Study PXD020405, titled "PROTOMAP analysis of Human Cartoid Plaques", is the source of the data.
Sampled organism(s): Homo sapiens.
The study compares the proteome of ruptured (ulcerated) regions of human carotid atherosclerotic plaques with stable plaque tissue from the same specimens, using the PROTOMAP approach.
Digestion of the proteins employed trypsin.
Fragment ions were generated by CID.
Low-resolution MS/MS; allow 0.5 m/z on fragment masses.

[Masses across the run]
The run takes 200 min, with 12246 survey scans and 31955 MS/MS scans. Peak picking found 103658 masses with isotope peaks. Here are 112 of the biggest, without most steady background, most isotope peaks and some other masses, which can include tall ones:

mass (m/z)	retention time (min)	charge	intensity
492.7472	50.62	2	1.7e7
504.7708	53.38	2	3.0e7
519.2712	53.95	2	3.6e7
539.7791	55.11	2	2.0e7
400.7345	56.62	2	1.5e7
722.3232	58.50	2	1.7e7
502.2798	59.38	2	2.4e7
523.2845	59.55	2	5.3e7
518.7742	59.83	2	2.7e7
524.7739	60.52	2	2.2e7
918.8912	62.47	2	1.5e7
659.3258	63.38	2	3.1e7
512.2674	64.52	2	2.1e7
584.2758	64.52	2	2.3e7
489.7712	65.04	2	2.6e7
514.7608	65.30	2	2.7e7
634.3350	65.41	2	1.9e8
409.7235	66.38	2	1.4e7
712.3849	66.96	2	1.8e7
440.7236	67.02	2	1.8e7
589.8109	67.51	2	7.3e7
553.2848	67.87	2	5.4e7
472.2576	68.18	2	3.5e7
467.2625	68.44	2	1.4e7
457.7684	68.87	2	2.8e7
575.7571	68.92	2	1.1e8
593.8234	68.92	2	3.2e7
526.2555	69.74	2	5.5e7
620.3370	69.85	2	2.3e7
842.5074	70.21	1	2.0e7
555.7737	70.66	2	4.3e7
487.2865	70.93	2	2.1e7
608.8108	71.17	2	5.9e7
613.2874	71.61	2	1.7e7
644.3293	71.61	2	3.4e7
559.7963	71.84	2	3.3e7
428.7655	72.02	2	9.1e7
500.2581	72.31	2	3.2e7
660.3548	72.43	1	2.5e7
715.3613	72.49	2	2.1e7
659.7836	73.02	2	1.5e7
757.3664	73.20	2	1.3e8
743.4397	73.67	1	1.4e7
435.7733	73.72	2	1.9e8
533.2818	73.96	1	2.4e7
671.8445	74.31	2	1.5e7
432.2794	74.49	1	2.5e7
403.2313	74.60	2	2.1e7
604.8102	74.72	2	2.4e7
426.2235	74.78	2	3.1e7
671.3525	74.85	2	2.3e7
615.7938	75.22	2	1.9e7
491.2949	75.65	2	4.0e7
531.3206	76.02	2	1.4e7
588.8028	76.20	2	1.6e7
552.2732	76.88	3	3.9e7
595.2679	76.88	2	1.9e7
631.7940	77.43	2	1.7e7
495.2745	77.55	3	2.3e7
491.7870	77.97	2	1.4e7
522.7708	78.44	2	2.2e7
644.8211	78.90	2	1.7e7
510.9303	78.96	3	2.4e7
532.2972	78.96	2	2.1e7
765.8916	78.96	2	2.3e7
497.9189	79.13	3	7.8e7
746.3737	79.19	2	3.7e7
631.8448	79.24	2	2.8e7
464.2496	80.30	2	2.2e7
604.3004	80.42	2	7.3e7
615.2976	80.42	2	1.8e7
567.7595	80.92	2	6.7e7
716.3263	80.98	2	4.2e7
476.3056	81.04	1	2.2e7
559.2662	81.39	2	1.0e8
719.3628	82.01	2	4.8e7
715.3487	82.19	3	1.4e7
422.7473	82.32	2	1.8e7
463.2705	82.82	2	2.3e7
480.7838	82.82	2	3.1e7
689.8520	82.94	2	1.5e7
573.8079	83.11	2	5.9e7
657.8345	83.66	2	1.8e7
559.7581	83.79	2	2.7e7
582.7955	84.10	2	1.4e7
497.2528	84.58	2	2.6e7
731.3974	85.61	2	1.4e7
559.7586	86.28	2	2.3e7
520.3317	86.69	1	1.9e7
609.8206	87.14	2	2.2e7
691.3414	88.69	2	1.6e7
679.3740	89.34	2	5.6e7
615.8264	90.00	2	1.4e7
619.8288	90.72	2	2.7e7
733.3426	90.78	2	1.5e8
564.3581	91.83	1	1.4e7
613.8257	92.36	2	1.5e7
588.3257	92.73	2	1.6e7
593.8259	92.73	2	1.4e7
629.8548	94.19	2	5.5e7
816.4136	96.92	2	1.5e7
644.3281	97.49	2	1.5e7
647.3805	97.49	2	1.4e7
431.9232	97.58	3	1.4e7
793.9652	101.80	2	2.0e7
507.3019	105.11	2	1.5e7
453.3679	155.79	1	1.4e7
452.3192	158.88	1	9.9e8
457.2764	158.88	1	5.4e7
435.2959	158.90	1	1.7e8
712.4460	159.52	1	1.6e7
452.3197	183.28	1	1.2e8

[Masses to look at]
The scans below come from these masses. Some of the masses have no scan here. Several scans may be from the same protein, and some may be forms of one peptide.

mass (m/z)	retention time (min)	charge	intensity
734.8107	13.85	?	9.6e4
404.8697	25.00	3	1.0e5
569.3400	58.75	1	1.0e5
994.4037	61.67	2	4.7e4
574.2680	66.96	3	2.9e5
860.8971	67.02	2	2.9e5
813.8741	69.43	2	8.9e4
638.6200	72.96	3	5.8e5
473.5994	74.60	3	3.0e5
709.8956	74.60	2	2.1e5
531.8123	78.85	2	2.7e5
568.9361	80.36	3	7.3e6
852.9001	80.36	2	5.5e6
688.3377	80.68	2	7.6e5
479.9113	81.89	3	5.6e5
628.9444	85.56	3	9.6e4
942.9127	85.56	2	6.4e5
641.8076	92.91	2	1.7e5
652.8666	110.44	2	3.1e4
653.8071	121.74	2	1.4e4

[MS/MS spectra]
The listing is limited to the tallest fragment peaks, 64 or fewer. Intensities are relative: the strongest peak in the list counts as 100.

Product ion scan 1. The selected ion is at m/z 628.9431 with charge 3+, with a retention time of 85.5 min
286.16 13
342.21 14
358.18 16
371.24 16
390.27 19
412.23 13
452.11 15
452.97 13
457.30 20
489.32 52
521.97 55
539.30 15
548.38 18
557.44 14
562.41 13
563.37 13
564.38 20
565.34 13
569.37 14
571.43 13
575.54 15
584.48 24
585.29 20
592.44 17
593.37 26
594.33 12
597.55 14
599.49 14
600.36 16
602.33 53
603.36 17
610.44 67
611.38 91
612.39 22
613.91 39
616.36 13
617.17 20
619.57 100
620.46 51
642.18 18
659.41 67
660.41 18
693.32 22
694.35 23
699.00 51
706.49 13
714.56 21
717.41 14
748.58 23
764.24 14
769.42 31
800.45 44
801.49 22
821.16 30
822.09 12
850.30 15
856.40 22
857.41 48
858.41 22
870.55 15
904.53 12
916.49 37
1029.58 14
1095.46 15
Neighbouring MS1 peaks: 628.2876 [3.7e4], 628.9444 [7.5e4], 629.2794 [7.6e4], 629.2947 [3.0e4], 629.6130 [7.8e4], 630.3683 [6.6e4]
Top candidate: GGC[Carbamidomethyl]QAQDYTGGMGIVN[Deamidated]GAK (high)
Source protein: Adipocyte enhancer-binding protein 1 (AEBP1, Q8IUX7)
Marked peaks: [(390.27, "y4+"), (489.32, "y5+"), (659.41, "y7+"), (904.53, "y10+"), (706.49, "y14++"), (717.41, "b7+"), (1095.46, "b11+"), (548.38, "b11++"), (613.91, "b12++"), (699.00, "b14++"), (748.58, "b15++"), (602.33, "y6+ or b6+"), (660.41, "y7+ isotope")]

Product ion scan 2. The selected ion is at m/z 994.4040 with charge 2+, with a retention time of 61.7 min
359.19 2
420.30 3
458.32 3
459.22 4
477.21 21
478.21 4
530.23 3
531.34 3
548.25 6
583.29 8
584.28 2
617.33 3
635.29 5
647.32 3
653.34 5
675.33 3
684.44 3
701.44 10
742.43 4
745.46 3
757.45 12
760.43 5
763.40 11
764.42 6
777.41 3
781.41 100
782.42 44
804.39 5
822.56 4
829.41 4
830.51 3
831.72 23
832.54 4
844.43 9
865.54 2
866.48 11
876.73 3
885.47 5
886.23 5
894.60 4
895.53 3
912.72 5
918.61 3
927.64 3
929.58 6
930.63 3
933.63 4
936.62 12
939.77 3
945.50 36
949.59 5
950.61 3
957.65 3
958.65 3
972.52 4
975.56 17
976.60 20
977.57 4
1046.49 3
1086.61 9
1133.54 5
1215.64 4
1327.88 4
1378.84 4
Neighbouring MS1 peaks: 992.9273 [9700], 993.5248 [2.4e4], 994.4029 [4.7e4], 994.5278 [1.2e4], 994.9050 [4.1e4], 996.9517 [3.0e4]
Top candidate: AAS[Phospho]DGQYENQSPEATSPR (moderate)
Source protein: Tensin-1 (TNS1, Q9HBL0), if the peptide is right
Marked peaks: [(359.19, "y3+"), (531.34, "y5+"), (757.45, "y7+"), (844.43, "y8+"), (972.52, "y9+"), (1086.61, "y10+"), (1215.64, "y11+"), (675.33, "b7-H3PO4+"), (804.39, "b8-H3PO4+"), (1046.49, "b10-H3PO4+"), (1133.54, "b11-H3PO4+"), (945.50, "prec-H3PO4++")]

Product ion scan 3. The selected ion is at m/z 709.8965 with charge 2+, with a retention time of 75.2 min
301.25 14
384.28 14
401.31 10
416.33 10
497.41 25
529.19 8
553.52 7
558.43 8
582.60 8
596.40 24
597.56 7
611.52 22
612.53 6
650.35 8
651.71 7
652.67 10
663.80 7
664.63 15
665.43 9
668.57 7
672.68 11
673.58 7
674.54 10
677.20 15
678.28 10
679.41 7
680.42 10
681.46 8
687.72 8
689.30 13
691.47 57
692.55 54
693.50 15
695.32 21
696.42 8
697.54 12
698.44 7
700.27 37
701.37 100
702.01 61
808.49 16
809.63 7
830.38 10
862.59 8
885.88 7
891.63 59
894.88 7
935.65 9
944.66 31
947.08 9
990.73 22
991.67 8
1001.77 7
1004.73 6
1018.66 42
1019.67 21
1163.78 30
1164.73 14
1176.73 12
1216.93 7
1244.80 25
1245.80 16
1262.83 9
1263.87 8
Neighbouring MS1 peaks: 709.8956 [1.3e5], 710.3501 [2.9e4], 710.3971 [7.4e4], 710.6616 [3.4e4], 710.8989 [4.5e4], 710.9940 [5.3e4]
Top candidate: RVPNNNLPIPER (very high)
Source protein: Adipocyte enhancer-binding protein 1 (AEBP1, Q8IUX7)
Marked peaks: [(401.31, "y3+"), (611.52, "y5+"), (1163.78, "y10+"), (582.60, "y10++"), (1262.83, "y11+"), (695.32, "b6+"), (808.49, "b7+"), (1018.66, "b9+"), (558.43, "b10++"), (1244.80, "b11+"), (384.28, "y3-NH3+"), (497.41, "y4-NH3+"), (935.65, "y8-NH3+"), (1001.77, "b9-NH3+"), (553.52, "a5+"), (701.37, "prec-H2O++"), (612.53, "y5+ isotope"), (696.42, "b6+ isotope"), (809.63, "b7+ isotope"), (1019.67, "b9+ isotope"), (1164.73, "y10+ isotope"), (1245.80, "b11+ isotope"), (1263.87, "y11+ isotope")]

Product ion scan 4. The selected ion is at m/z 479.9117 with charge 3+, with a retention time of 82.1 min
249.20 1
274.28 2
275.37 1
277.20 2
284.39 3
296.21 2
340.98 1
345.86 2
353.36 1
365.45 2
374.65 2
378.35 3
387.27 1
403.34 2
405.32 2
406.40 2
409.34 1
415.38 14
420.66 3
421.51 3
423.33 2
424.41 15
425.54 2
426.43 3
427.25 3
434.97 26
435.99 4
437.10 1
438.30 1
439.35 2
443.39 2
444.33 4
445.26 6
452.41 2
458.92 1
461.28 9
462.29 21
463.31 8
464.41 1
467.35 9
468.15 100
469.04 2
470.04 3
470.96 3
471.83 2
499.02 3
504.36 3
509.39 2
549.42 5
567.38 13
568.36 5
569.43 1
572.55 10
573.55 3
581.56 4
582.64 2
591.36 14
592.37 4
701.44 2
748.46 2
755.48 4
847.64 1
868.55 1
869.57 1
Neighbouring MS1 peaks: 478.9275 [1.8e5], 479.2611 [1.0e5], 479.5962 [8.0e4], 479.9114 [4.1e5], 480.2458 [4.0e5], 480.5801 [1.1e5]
Top candidate: YLSPDATVSTEVR (high)
Source protein: Adipocyte enhancer-binding protein 1 (AEBP1, Q8IUX7)
Marked peaks: [(403.34, "y3+"), (504.36, "y4+"), (591.36, "y5+"), (345.86, "y6++"), (581.56, "y11++"), (277.20, "b2+"), (461.28, "b4+"), (424.41, "b8++"), (468.15, "b9++"), (572.55, "y11-H2O++"), (415.38, "b8-H2O++"), (592.37, "y5+ isotope")]

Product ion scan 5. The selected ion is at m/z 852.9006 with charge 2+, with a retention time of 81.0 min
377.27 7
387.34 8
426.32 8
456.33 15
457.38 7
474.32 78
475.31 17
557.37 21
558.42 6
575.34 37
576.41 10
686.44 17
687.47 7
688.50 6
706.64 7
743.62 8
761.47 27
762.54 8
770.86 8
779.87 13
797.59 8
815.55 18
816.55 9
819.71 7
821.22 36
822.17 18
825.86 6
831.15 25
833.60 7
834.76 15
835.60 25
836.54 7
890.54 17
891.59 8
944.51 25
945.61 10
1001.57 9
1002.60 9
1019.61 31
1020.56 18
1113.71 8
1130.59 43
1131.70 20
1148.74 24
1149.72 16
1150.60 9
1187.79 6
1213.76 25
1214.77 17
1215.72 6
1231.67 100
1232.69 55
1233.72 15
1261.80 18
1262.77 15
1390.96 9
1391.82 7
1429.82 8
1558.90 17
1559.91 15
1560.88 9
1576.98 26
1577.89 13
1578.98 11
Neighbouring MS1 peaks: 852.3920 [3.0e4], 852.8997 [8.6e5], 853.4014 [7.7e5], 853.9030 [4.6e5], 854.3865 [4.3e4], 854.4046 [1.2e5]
Top candidate: KGEELEEEWTPTEK (very high)
Source protein: Adipocyte enhancer-binding protein 1 (AEBP1, Q8IUX7)
Marked peaks: [(377.27, "y3+"), (474.32, "y4+"), (575.34, "y5+"), (761.47, "y6+"), (890.54, "y7+"), (1019.61, "y8+"), (1148.74, "y9+"), (1261.80, "y10+"), (557.37, "b5+"), (686.44, "b6+"), (815.55, "b7+"), (944.51, "b8+"), (1130.59, "b9+"), (1231.67, "b10+"), (1429.82, "b12+"), (456.33, "y4-H2O+"), (743.62, "y6-H2O+"), (1001.57, "y8-H2O+"), (426.32, "b4-H2O+"), (797.59, "b7-H2O+"), (1113.71, "b9-NH3+"), (475.31, "y4+ isotope"), (576.41, "y5+ isotope"), (687.47, "b6+ isotope"), (762.54, "y6+ isotope"), (816.55, "b7+ isotope"), (891.59, "y7+ isotope"), (945.61, "b8+ isotope"), (1020.56, "y8+ isotope"), (1131.70, "b9+ isotope"), (1149.72, "y9+ isotope"), (1232.69, "b10+ isotope"), (1262.77, "y10+ isotope")]

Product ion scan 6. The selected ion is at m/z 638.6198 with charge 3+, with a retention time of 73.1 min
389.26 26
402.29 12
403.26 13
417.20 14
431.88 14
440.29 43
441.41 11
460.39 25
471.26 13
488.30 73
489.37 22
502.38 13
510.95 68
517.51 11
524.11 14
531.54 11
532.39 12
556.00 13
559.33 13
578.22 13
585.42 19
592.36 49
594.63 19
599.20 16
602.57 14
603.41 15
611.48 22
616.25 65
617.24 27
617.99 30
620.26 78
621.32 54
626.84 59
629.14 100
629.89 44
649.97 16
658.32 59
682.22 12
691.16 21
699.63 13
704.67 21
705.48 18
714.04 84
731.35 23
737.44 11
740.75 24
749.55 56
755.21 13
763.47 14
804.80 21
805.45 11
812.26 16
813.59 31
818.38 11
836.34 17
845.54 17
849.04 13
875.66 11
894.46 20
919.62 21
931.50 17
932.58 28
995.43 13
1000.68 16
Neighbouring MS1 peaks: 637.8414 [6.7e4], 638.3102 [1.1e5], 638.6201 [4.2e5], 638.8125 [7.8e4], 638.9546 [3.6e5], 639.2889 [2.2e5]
Top candidate: GGC[Propionamide]QAQDYTGGM[Oxidation]GIVNGAK (moderate)
Source protein: Adipocyte enhancer-binding protein 1 (AEBP1, Q8IUX7), if the peptide is right
Marked peaks: [(389.26, "y4+"), (488.30, "y5+"), (658.32, "y7+"), (805.45, "y8+"), (431.88, "y9++"), (460.39, "y10++"), (510.95, "y11++"), (592.36, "y12++"), (649.97, "y13++"), (749.55, "y15++"), (813.59, "y16++"), (417.20, "b4+"), (616.25, "b6+"), (731.35, "b7+"), (894.46, "b8+"), (995.43, "b9+"), (629.14, "b12++"), (763.47, "b15++"), (849.04, "b17++"), (599.20, "b6-NH3+"), (471.26, "y5-NH3+ or b5-NH3+"), (714.04, "y14++ or b14++"), (489.37, "y5+ isotope"), (617.24, "b6+ isotope")]

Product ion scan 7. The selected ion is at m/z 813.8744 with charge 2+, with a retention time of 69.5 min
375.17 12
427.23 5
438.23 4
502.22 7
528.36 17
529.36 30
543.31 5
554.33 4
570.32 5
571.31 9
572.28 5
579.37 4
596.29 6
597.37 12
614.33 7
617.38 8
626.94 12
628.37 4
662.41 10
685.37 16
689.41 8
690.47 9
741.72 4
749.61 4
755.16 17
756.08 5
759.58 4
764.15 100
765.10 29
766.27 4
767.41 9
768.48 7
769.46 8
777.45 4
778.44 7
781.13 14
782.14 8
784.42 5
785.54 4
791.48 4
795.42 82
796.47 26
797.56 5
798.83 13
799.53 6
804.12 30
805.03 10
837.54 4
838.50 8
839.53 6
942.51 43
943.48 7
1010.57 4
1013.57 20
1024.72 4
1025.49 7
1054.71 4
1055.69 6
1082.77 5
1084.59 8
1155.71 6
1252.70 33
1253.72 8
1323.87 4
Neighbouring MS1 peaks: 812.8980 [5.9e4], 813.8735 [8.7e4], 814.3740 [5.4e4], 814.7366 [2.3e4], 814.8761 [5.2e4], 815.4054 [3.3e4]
Top candidate: C[Carbamidomethyl]E[Methyl]APAAAPEVSEEPR (high)
Source protein: Neurogenic locus notch homolog protein 3 (NOTCH3, Q9UM47)
Marked peaks: [(617.38, "y5+"), (942.51, "y8+"), (1013.57, "y9+"), (1084.59, "y10+"), (1155.71, "y11+"), (1252.70, "y12+"), (626.94, "y12++"), (662.41, "y13++"), (375.17, "b3+"), (543.31, "b5+"), (614.33, "b6+"), (685.37, "b7+"), (1010.57, "b10+"), (596.29, "b6-H2O+"), (943.48, "y8+ isotope"), (1253.72, "y12+ isotope")]

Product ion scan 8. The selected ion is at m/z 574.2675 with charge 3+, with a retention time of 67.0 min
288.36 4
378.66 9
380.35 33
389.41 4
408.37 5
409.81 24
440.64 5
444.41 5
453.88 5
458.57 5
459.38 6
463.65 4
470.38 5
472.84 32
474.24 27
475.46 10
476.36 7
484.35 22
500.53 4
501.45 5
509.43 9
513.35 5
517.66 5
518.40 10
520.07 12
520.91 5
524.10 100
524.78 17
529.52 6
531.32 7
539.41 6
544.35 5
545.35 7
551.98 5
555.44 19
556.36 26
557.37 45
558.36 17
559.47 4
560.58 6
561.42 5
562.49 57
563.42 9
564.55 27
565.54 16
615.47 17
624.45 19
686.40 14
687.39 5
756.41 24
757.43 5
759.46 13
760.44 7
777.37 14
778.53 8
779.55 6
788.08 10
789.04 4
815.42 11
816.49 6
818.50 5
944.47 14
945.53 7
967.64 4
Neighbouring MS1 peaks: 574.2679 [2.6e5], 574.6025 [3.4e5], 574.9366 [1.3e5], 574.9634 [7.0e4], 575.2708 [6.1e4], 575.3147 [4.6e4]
Compared with scan 5, the neutral mass is about 15.99 Da heavier. Shared peaks include that scan's b5+, b6+, b7+, b8+ and y4+. Moved by the same mass: that scan's y6+ to 777.37.
Top candidate: KGEELEEEW[Oxidation]TPTEK (high)
Source protein: Adipocyte enhancer-binding protein 1 (AEBP1, Q8IUX7)
Marked peaks: [(474.24, "y4+"), (777.37, "y6+"), (453.88, "y7++"), (518.40, "y8++"), (557.37, "b5+"), (686.40, "b6+"), (815.42, "b7+"), (408.37, "b7++"), (944.47, "b8+"), (472.84, "b8++"), (624.45, "b10++"), (509.43, "y8-H2O++"), (539.41, "b5-H2O+"), (615.47, "b10-H2O++"), (759.46, "y6-H2O+ or y12-H2O++"), (788.08, "b13++ or y13-H2O++"), (687.39, "b6+ isotope"), (778.53, "y6+ isotope"), (816.49, "b7+ isotope"), (945.53, "b8+ isotope")]

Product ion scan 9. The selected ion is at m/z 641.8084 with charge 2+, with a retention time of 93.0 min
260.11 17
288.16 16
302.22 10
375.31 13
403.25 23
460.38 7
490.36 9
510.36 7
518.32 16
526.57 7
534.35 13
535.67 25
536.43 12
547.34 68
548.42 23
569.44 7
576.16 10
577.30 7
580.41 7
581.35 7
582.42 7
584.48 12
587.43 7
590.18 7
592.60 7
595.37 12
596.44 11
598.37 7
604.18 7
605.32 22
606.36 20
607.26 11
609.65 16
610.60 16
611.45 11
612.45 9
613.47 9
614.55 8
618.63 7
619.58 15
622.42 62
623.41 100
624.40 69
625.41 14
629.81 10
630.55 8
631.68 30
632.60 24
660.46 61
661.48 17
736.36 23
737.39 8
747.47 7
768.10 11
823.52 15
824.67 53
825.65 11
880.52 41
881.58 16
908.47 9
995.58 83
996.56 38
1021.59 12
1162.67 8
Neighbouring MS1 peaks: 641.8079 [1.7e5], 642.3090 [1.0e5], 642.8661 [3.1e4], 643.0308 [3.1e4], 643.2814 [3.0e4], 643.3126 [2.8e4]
Top candidate: C[Propionamide]LDGYIGDSIR (moderate)
Source protein: Laminin subunit alpha-4 (LAMA4, Q16363), if the peptide is right
Marked peaks: [(375.31, "y3+"), (490.36, "y4+"), (547.34, "y5+"), (660.46, "y6+"), (823.52, "y7+"), (880.52, "y8+"), (995.58, "y9+"), (288.16, "b2+"), (403.25, "b3+"), (460.38, "b4+"), (623.41, "b5+"), (736.36, "b6+"), (908.47, "b8+"), (605.32, "b5-H2O+"), (260.11, "a2+"), (595.37, "a5+"), (548.42, "y5+ isotope"), (661.48, "y6+ isotope"), (737.39, "b6+ isotope"), (881.58, "y8+ isotope"), (996.56, "y9+ isotope")]

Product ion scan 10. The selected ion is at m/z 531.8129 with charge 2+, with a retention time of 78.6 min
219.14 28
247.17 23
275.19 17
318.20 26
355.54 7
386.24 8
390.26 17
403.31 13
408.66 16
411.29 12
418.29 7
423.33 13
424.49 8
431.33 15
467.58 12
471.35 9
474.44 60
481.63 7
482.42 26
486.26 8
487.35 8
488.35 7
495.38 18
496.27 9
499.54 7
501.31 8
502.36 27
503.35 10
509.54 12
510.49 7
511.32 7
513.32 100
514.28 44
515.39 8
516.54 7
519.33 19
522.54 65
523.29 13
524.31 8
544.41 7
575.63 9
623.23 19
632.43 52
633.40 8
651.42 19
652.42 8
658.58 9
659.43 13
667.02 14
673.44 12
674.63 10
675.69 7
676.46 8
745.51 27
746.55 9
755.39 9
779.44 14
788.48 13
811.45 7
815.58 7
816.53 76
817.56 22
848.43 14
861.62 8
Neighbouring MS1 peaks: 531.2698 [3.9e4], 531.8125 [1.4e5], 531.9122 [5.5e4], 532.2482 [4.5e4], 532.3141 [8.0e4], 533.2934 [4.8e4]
Top candidate: FAVLDLEKK (high) / FAVLLDEKK (very low)
Source protein: Myomesin-3 (MYOM3, Q5VTT5)
Marked peaks for the leading candidate: [(275.19, "y2+"), (632.43, "y5+"), (745.51, "y6+"), (219.14, "b2+"), (318.20, "b3+"), (431.33, "b4+"), (659.43, "b6+"), (788.48, "b7+"), (386.24, "y3-H2O+"), (522.54, "prec-H2O++"), (633.40, "y5+ isotope"), (746.55, "y6+ isotope")]

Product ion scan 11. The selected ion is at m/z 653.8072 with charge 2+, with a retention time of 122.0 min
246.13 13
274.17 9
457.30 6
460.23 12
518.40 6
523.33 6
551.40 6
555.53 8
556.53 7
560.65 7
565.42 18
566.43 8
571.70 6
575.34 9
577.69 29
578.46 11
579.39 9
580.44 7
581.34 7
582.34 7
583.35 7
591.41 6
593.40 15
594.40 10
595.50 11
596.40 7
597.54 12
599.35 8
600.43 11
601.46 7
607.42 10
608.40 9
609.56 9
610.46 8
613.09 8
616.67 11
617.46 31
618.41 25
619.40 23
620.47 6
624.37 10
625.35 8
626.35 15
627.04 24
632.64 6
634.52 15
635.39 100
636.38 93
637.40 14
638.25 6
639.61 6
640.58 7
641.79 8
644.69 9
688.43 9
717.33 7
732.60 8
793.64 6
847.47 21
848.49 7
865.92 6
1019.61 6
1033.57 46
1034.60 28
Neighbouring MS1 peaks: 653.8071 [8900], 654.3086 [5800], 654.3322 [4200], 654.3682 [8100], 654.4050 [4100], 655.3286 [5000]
Top candidate: C[Propionamide]VWDLTDDLR (high)
Source protein: Laminin subunit alpha-4 (LAMA4, Q16363)
Marked peaks: [(518.40, "y4+"), (732.60, "y6+"), (847.47, "y7+"), (1033.57, "y8+"), (274.17, "b2+"), (460.23, "b3+"), (575.34, "b4+"), (688.43, "b5+"), (1019.61, "b8+"), (246.13, "a2+"), (644.69, "prec-H2O++"), (848.49, "y7+ isotope"), (1034.60, "y8+ isotope")]

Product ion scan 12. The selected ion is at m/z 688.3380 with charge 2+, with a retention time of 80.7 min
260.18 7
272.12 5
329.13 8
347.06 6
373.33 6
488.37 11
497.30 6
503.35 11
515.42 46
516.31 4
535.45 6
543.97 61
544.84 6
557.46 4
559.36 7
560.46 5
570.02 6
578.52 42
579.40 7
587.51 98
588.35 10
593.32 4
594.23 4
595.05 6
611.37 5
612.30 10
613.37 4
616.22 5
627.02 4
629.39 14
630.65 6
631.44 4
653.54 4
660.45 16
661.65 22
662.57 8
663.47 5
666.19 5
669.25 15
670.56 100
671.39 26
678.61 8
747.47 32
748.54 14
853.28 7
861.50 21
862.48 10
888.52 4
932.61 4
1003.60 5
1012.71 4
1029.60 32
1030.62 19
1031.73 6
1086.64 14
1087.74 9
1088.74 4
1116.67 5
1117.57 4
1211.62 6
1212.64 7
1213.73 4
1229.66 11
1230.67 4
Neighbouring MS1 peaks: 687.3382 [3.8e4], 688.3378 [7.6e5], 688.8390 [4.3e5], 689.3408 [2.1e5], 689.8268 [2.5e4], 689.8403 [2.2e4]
Top candidate: DSSGPANSTADLLK (very high)
Source protein: Tensin-1 (TNS1, Q9HBL0)
Marked peaks: [(260.18, "y2+"), (373.33, "y3+"), (488.37, "y4+"), (559.36, "y5+"), (660.45, "y6+"), (747.47, "y7+"), (861.50, "y8+"), (932.61, "y9+"), (1029.60, "y10+"), (1086.64, "y11+"), (543.97, "y11++"), (587.51, "y12++"), (347.06, "b4+"), (629.39, "b7+"), (888.52, "b10+"), (1003.60, "b11+"), (1116.67, "b12+"), (1229.66, "b13+"), (578.52, "y12-H2O++"), (272.12, "b3-H2O+"), (329.13, "b4-H2O+"), (497.30, "b6-H2O+"), (611.37, "b7-H2O+"), (612.30, "b7-NH3+"), (1211.62, "b13-H2O+"), (1212.64, "b13-NH3+"), (515.42, "y10++ or b6+"), (613.37, "b7-NH3+ isotope"), (748.54, "y7+ isotope"), (862.48, "y8+ isotope"), (1030.62, "y10+ isotope"), (1087.74, "y11+ isotope"), (1117.57, "b12+ isotope"), (1213.73, "b13-NH3+ isotope"), (1230.67, "b13+ isotope")]

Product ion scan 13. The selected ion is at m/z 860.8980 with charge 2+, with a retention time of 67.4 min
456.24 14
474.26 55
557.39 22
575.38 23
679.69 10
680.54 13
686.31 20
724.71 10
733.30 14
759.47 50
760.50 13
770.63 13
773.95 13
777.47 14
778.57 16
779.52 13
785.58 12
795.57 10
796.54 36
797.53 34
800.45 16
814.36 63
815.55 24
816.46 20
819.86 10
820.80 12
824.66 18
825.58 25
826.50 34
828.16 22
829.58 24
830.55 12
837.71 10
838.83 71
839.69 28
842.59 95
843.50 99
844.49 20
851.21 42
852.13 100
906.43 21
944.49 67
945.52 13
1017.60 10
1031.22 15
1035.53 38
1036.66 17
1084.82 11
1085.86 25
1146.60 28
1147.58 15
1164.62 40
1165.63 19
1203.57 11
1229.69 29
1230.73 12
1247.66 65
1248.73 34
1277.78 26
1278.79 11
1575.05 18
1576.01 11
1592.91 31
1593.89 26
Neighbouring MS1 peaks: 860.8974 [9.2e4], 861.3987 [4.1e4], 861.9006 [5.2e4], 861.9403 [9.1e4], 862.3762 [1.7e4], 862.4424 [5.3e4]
Same neutral mass as scan 8, in a different charge state and at about the same time. Shared peaks include scan 8's b5+, b6+, b8+, y4+ and y6+.
Top candidate: KGEELEEEW[Oxidation]TPTEK (high)
Source protein: Adipocyte enhancer-binding protein 1 (AEBP1, Q8IUX7)
Marked peaks: [(474.26, "y4+"), (575.38, "y5+"), (777.47, "y6+"), (906.43, "y7+"), (1035.53, "y8+"), (1164.62, "y9+"), (1277.78, "y10+"), (1592.91, "y13+"), (557.39, "b5+"), (686.31, "b6+"), (944.49, "b8+"), (1146.60, "b9+"), (1247.66, "b10+"), (1017.60, "y8-H2O+"), (1229.69, "b10-H2O+"), (759.47, "y6-H2O+ or y12-H2O++"), (852.13, "prec-H2O++"), (945.52, "b8+ isotope"), (1036.66, "y8+ isotope"), (1165.63, "y9+ isotope"), (1230.73, "b10-H2O+ isotope"), (1248.73, "b10+ isotope"), (1278.79, "y10+ isotope"), (1593.89, "y13+ isotope")]

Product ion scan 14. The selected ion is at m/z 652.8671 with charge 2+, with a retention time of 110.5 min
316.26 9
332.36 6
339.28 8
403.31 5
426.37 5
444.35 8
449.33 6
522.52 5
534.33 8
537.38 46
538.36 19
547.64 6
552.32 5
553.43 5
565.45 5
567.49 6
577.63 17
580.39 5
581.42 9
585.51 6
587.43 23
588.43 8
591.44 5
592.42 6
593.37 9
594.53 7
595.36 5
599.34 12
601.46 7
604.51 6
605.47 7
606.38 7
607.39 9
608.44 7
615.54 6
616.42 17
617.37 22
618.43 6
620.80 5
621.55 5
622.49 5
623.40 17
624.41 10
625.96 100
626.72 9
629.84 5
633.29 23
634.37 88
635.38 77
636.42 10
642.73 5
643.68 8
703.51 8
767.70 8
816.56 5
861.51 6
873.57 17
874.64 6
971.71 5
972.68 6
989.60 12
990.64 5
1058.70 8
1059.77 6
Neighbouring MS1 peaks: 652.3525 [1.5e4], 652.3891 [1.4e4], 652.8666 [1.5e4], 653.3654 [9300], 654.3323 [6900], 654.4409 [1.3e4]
Top candidate: M[Oxidation]VSGFIPLKPTV (low) / MVSGFIP[Oxidation]LKPTV (very low)
Source protein: Alpha-2-macroglobulin (A2M, P01023) (or a close relative), if the peptide is right
Marked peaks for the leading candidate: [(316.26, "y3+"), (444.35, "y4+"), (767.70, "y7+"), (1058.70, "y10+"), (861.51, "b8+"), (989.60, "b9+"), (426.37, "y4-H2O+"), (633.29, "b6-H2O+"), (972.68, "b9-NH3+"), (623.40, "a6+"), (990.64, "b9+ isotope"), (1059.77, "y10+ isotope")]

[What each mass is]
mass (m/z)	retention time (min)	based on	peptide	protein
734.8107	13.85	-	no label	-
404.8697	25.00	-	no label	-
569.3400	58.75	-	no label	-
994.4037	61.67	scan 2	AAS[Phospho]DGQYENQSPEATSPR (uncertain)	TNS1, if the peptide is right
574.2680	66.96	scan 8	KGEELEEEW[Oxidation]TPTEK	AEBP1
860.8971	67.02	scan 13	KGEELEEEW[Oxidation]TPTEK	AEBP1
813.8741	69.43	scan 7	C[Carbamidomethyl]E[Methyl]APAAAPEVSEEPR	NOTCH3
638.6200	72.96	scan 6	GGC[Propionamide]QAQDYTGGM[Oxidation]GIVNGAK (uncertain)	AEBP1, if the peptide is right
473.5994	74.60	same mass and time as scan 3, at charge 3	RVPNNNLPIPER	AEBP1
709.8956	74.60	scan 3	RVPNNNLPIPER	AEBP1
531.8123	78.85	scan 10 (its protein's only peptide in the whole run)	FAVLDLEKK	MYOM3 (rests on one peptide)
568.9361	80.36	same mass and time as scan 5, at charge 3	KGEELEEEWTPTEK	AEBP1
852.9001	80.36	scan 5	KGEELEEEWTPTEK	AEBP1
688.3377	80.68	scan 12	DSSGPANSTADLLK	TNS1
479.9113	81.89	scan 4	YLSPDATVSTEVR	AEBP1
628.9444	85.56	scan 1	GGC[Carbamidomethyl]QAQDYTGGMGIVN[Deamidated]GAK	AEBP1
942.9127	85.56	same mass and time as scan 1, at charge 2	GGC[Carbamidomethyl]QAQDYTGGMGIVN[Deamidated]GAK	AEBP1
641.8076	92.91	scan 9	C[Propionamide]LDGYIGDSIR (uncertain)	LAMA4, if the peptide is right
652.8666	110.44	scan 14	M[Oxidation]VSGFIPLKPTV (uncertain)	A2M (or a close relative), if the peptide is right
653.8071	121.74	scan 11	C[Propionamide]VWDLTDDLR	LAMA4

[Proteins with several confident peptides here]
- Scans 1, 3, 4, 5, 8 and 13: 4 peptides of Adipocyte enhancer-binding protein 1 (AEBP1, Q8IUX7). These scans cover residues 369-382, 721-745 and 832-850 of its 1158 residues. Scan 6 may belong here too.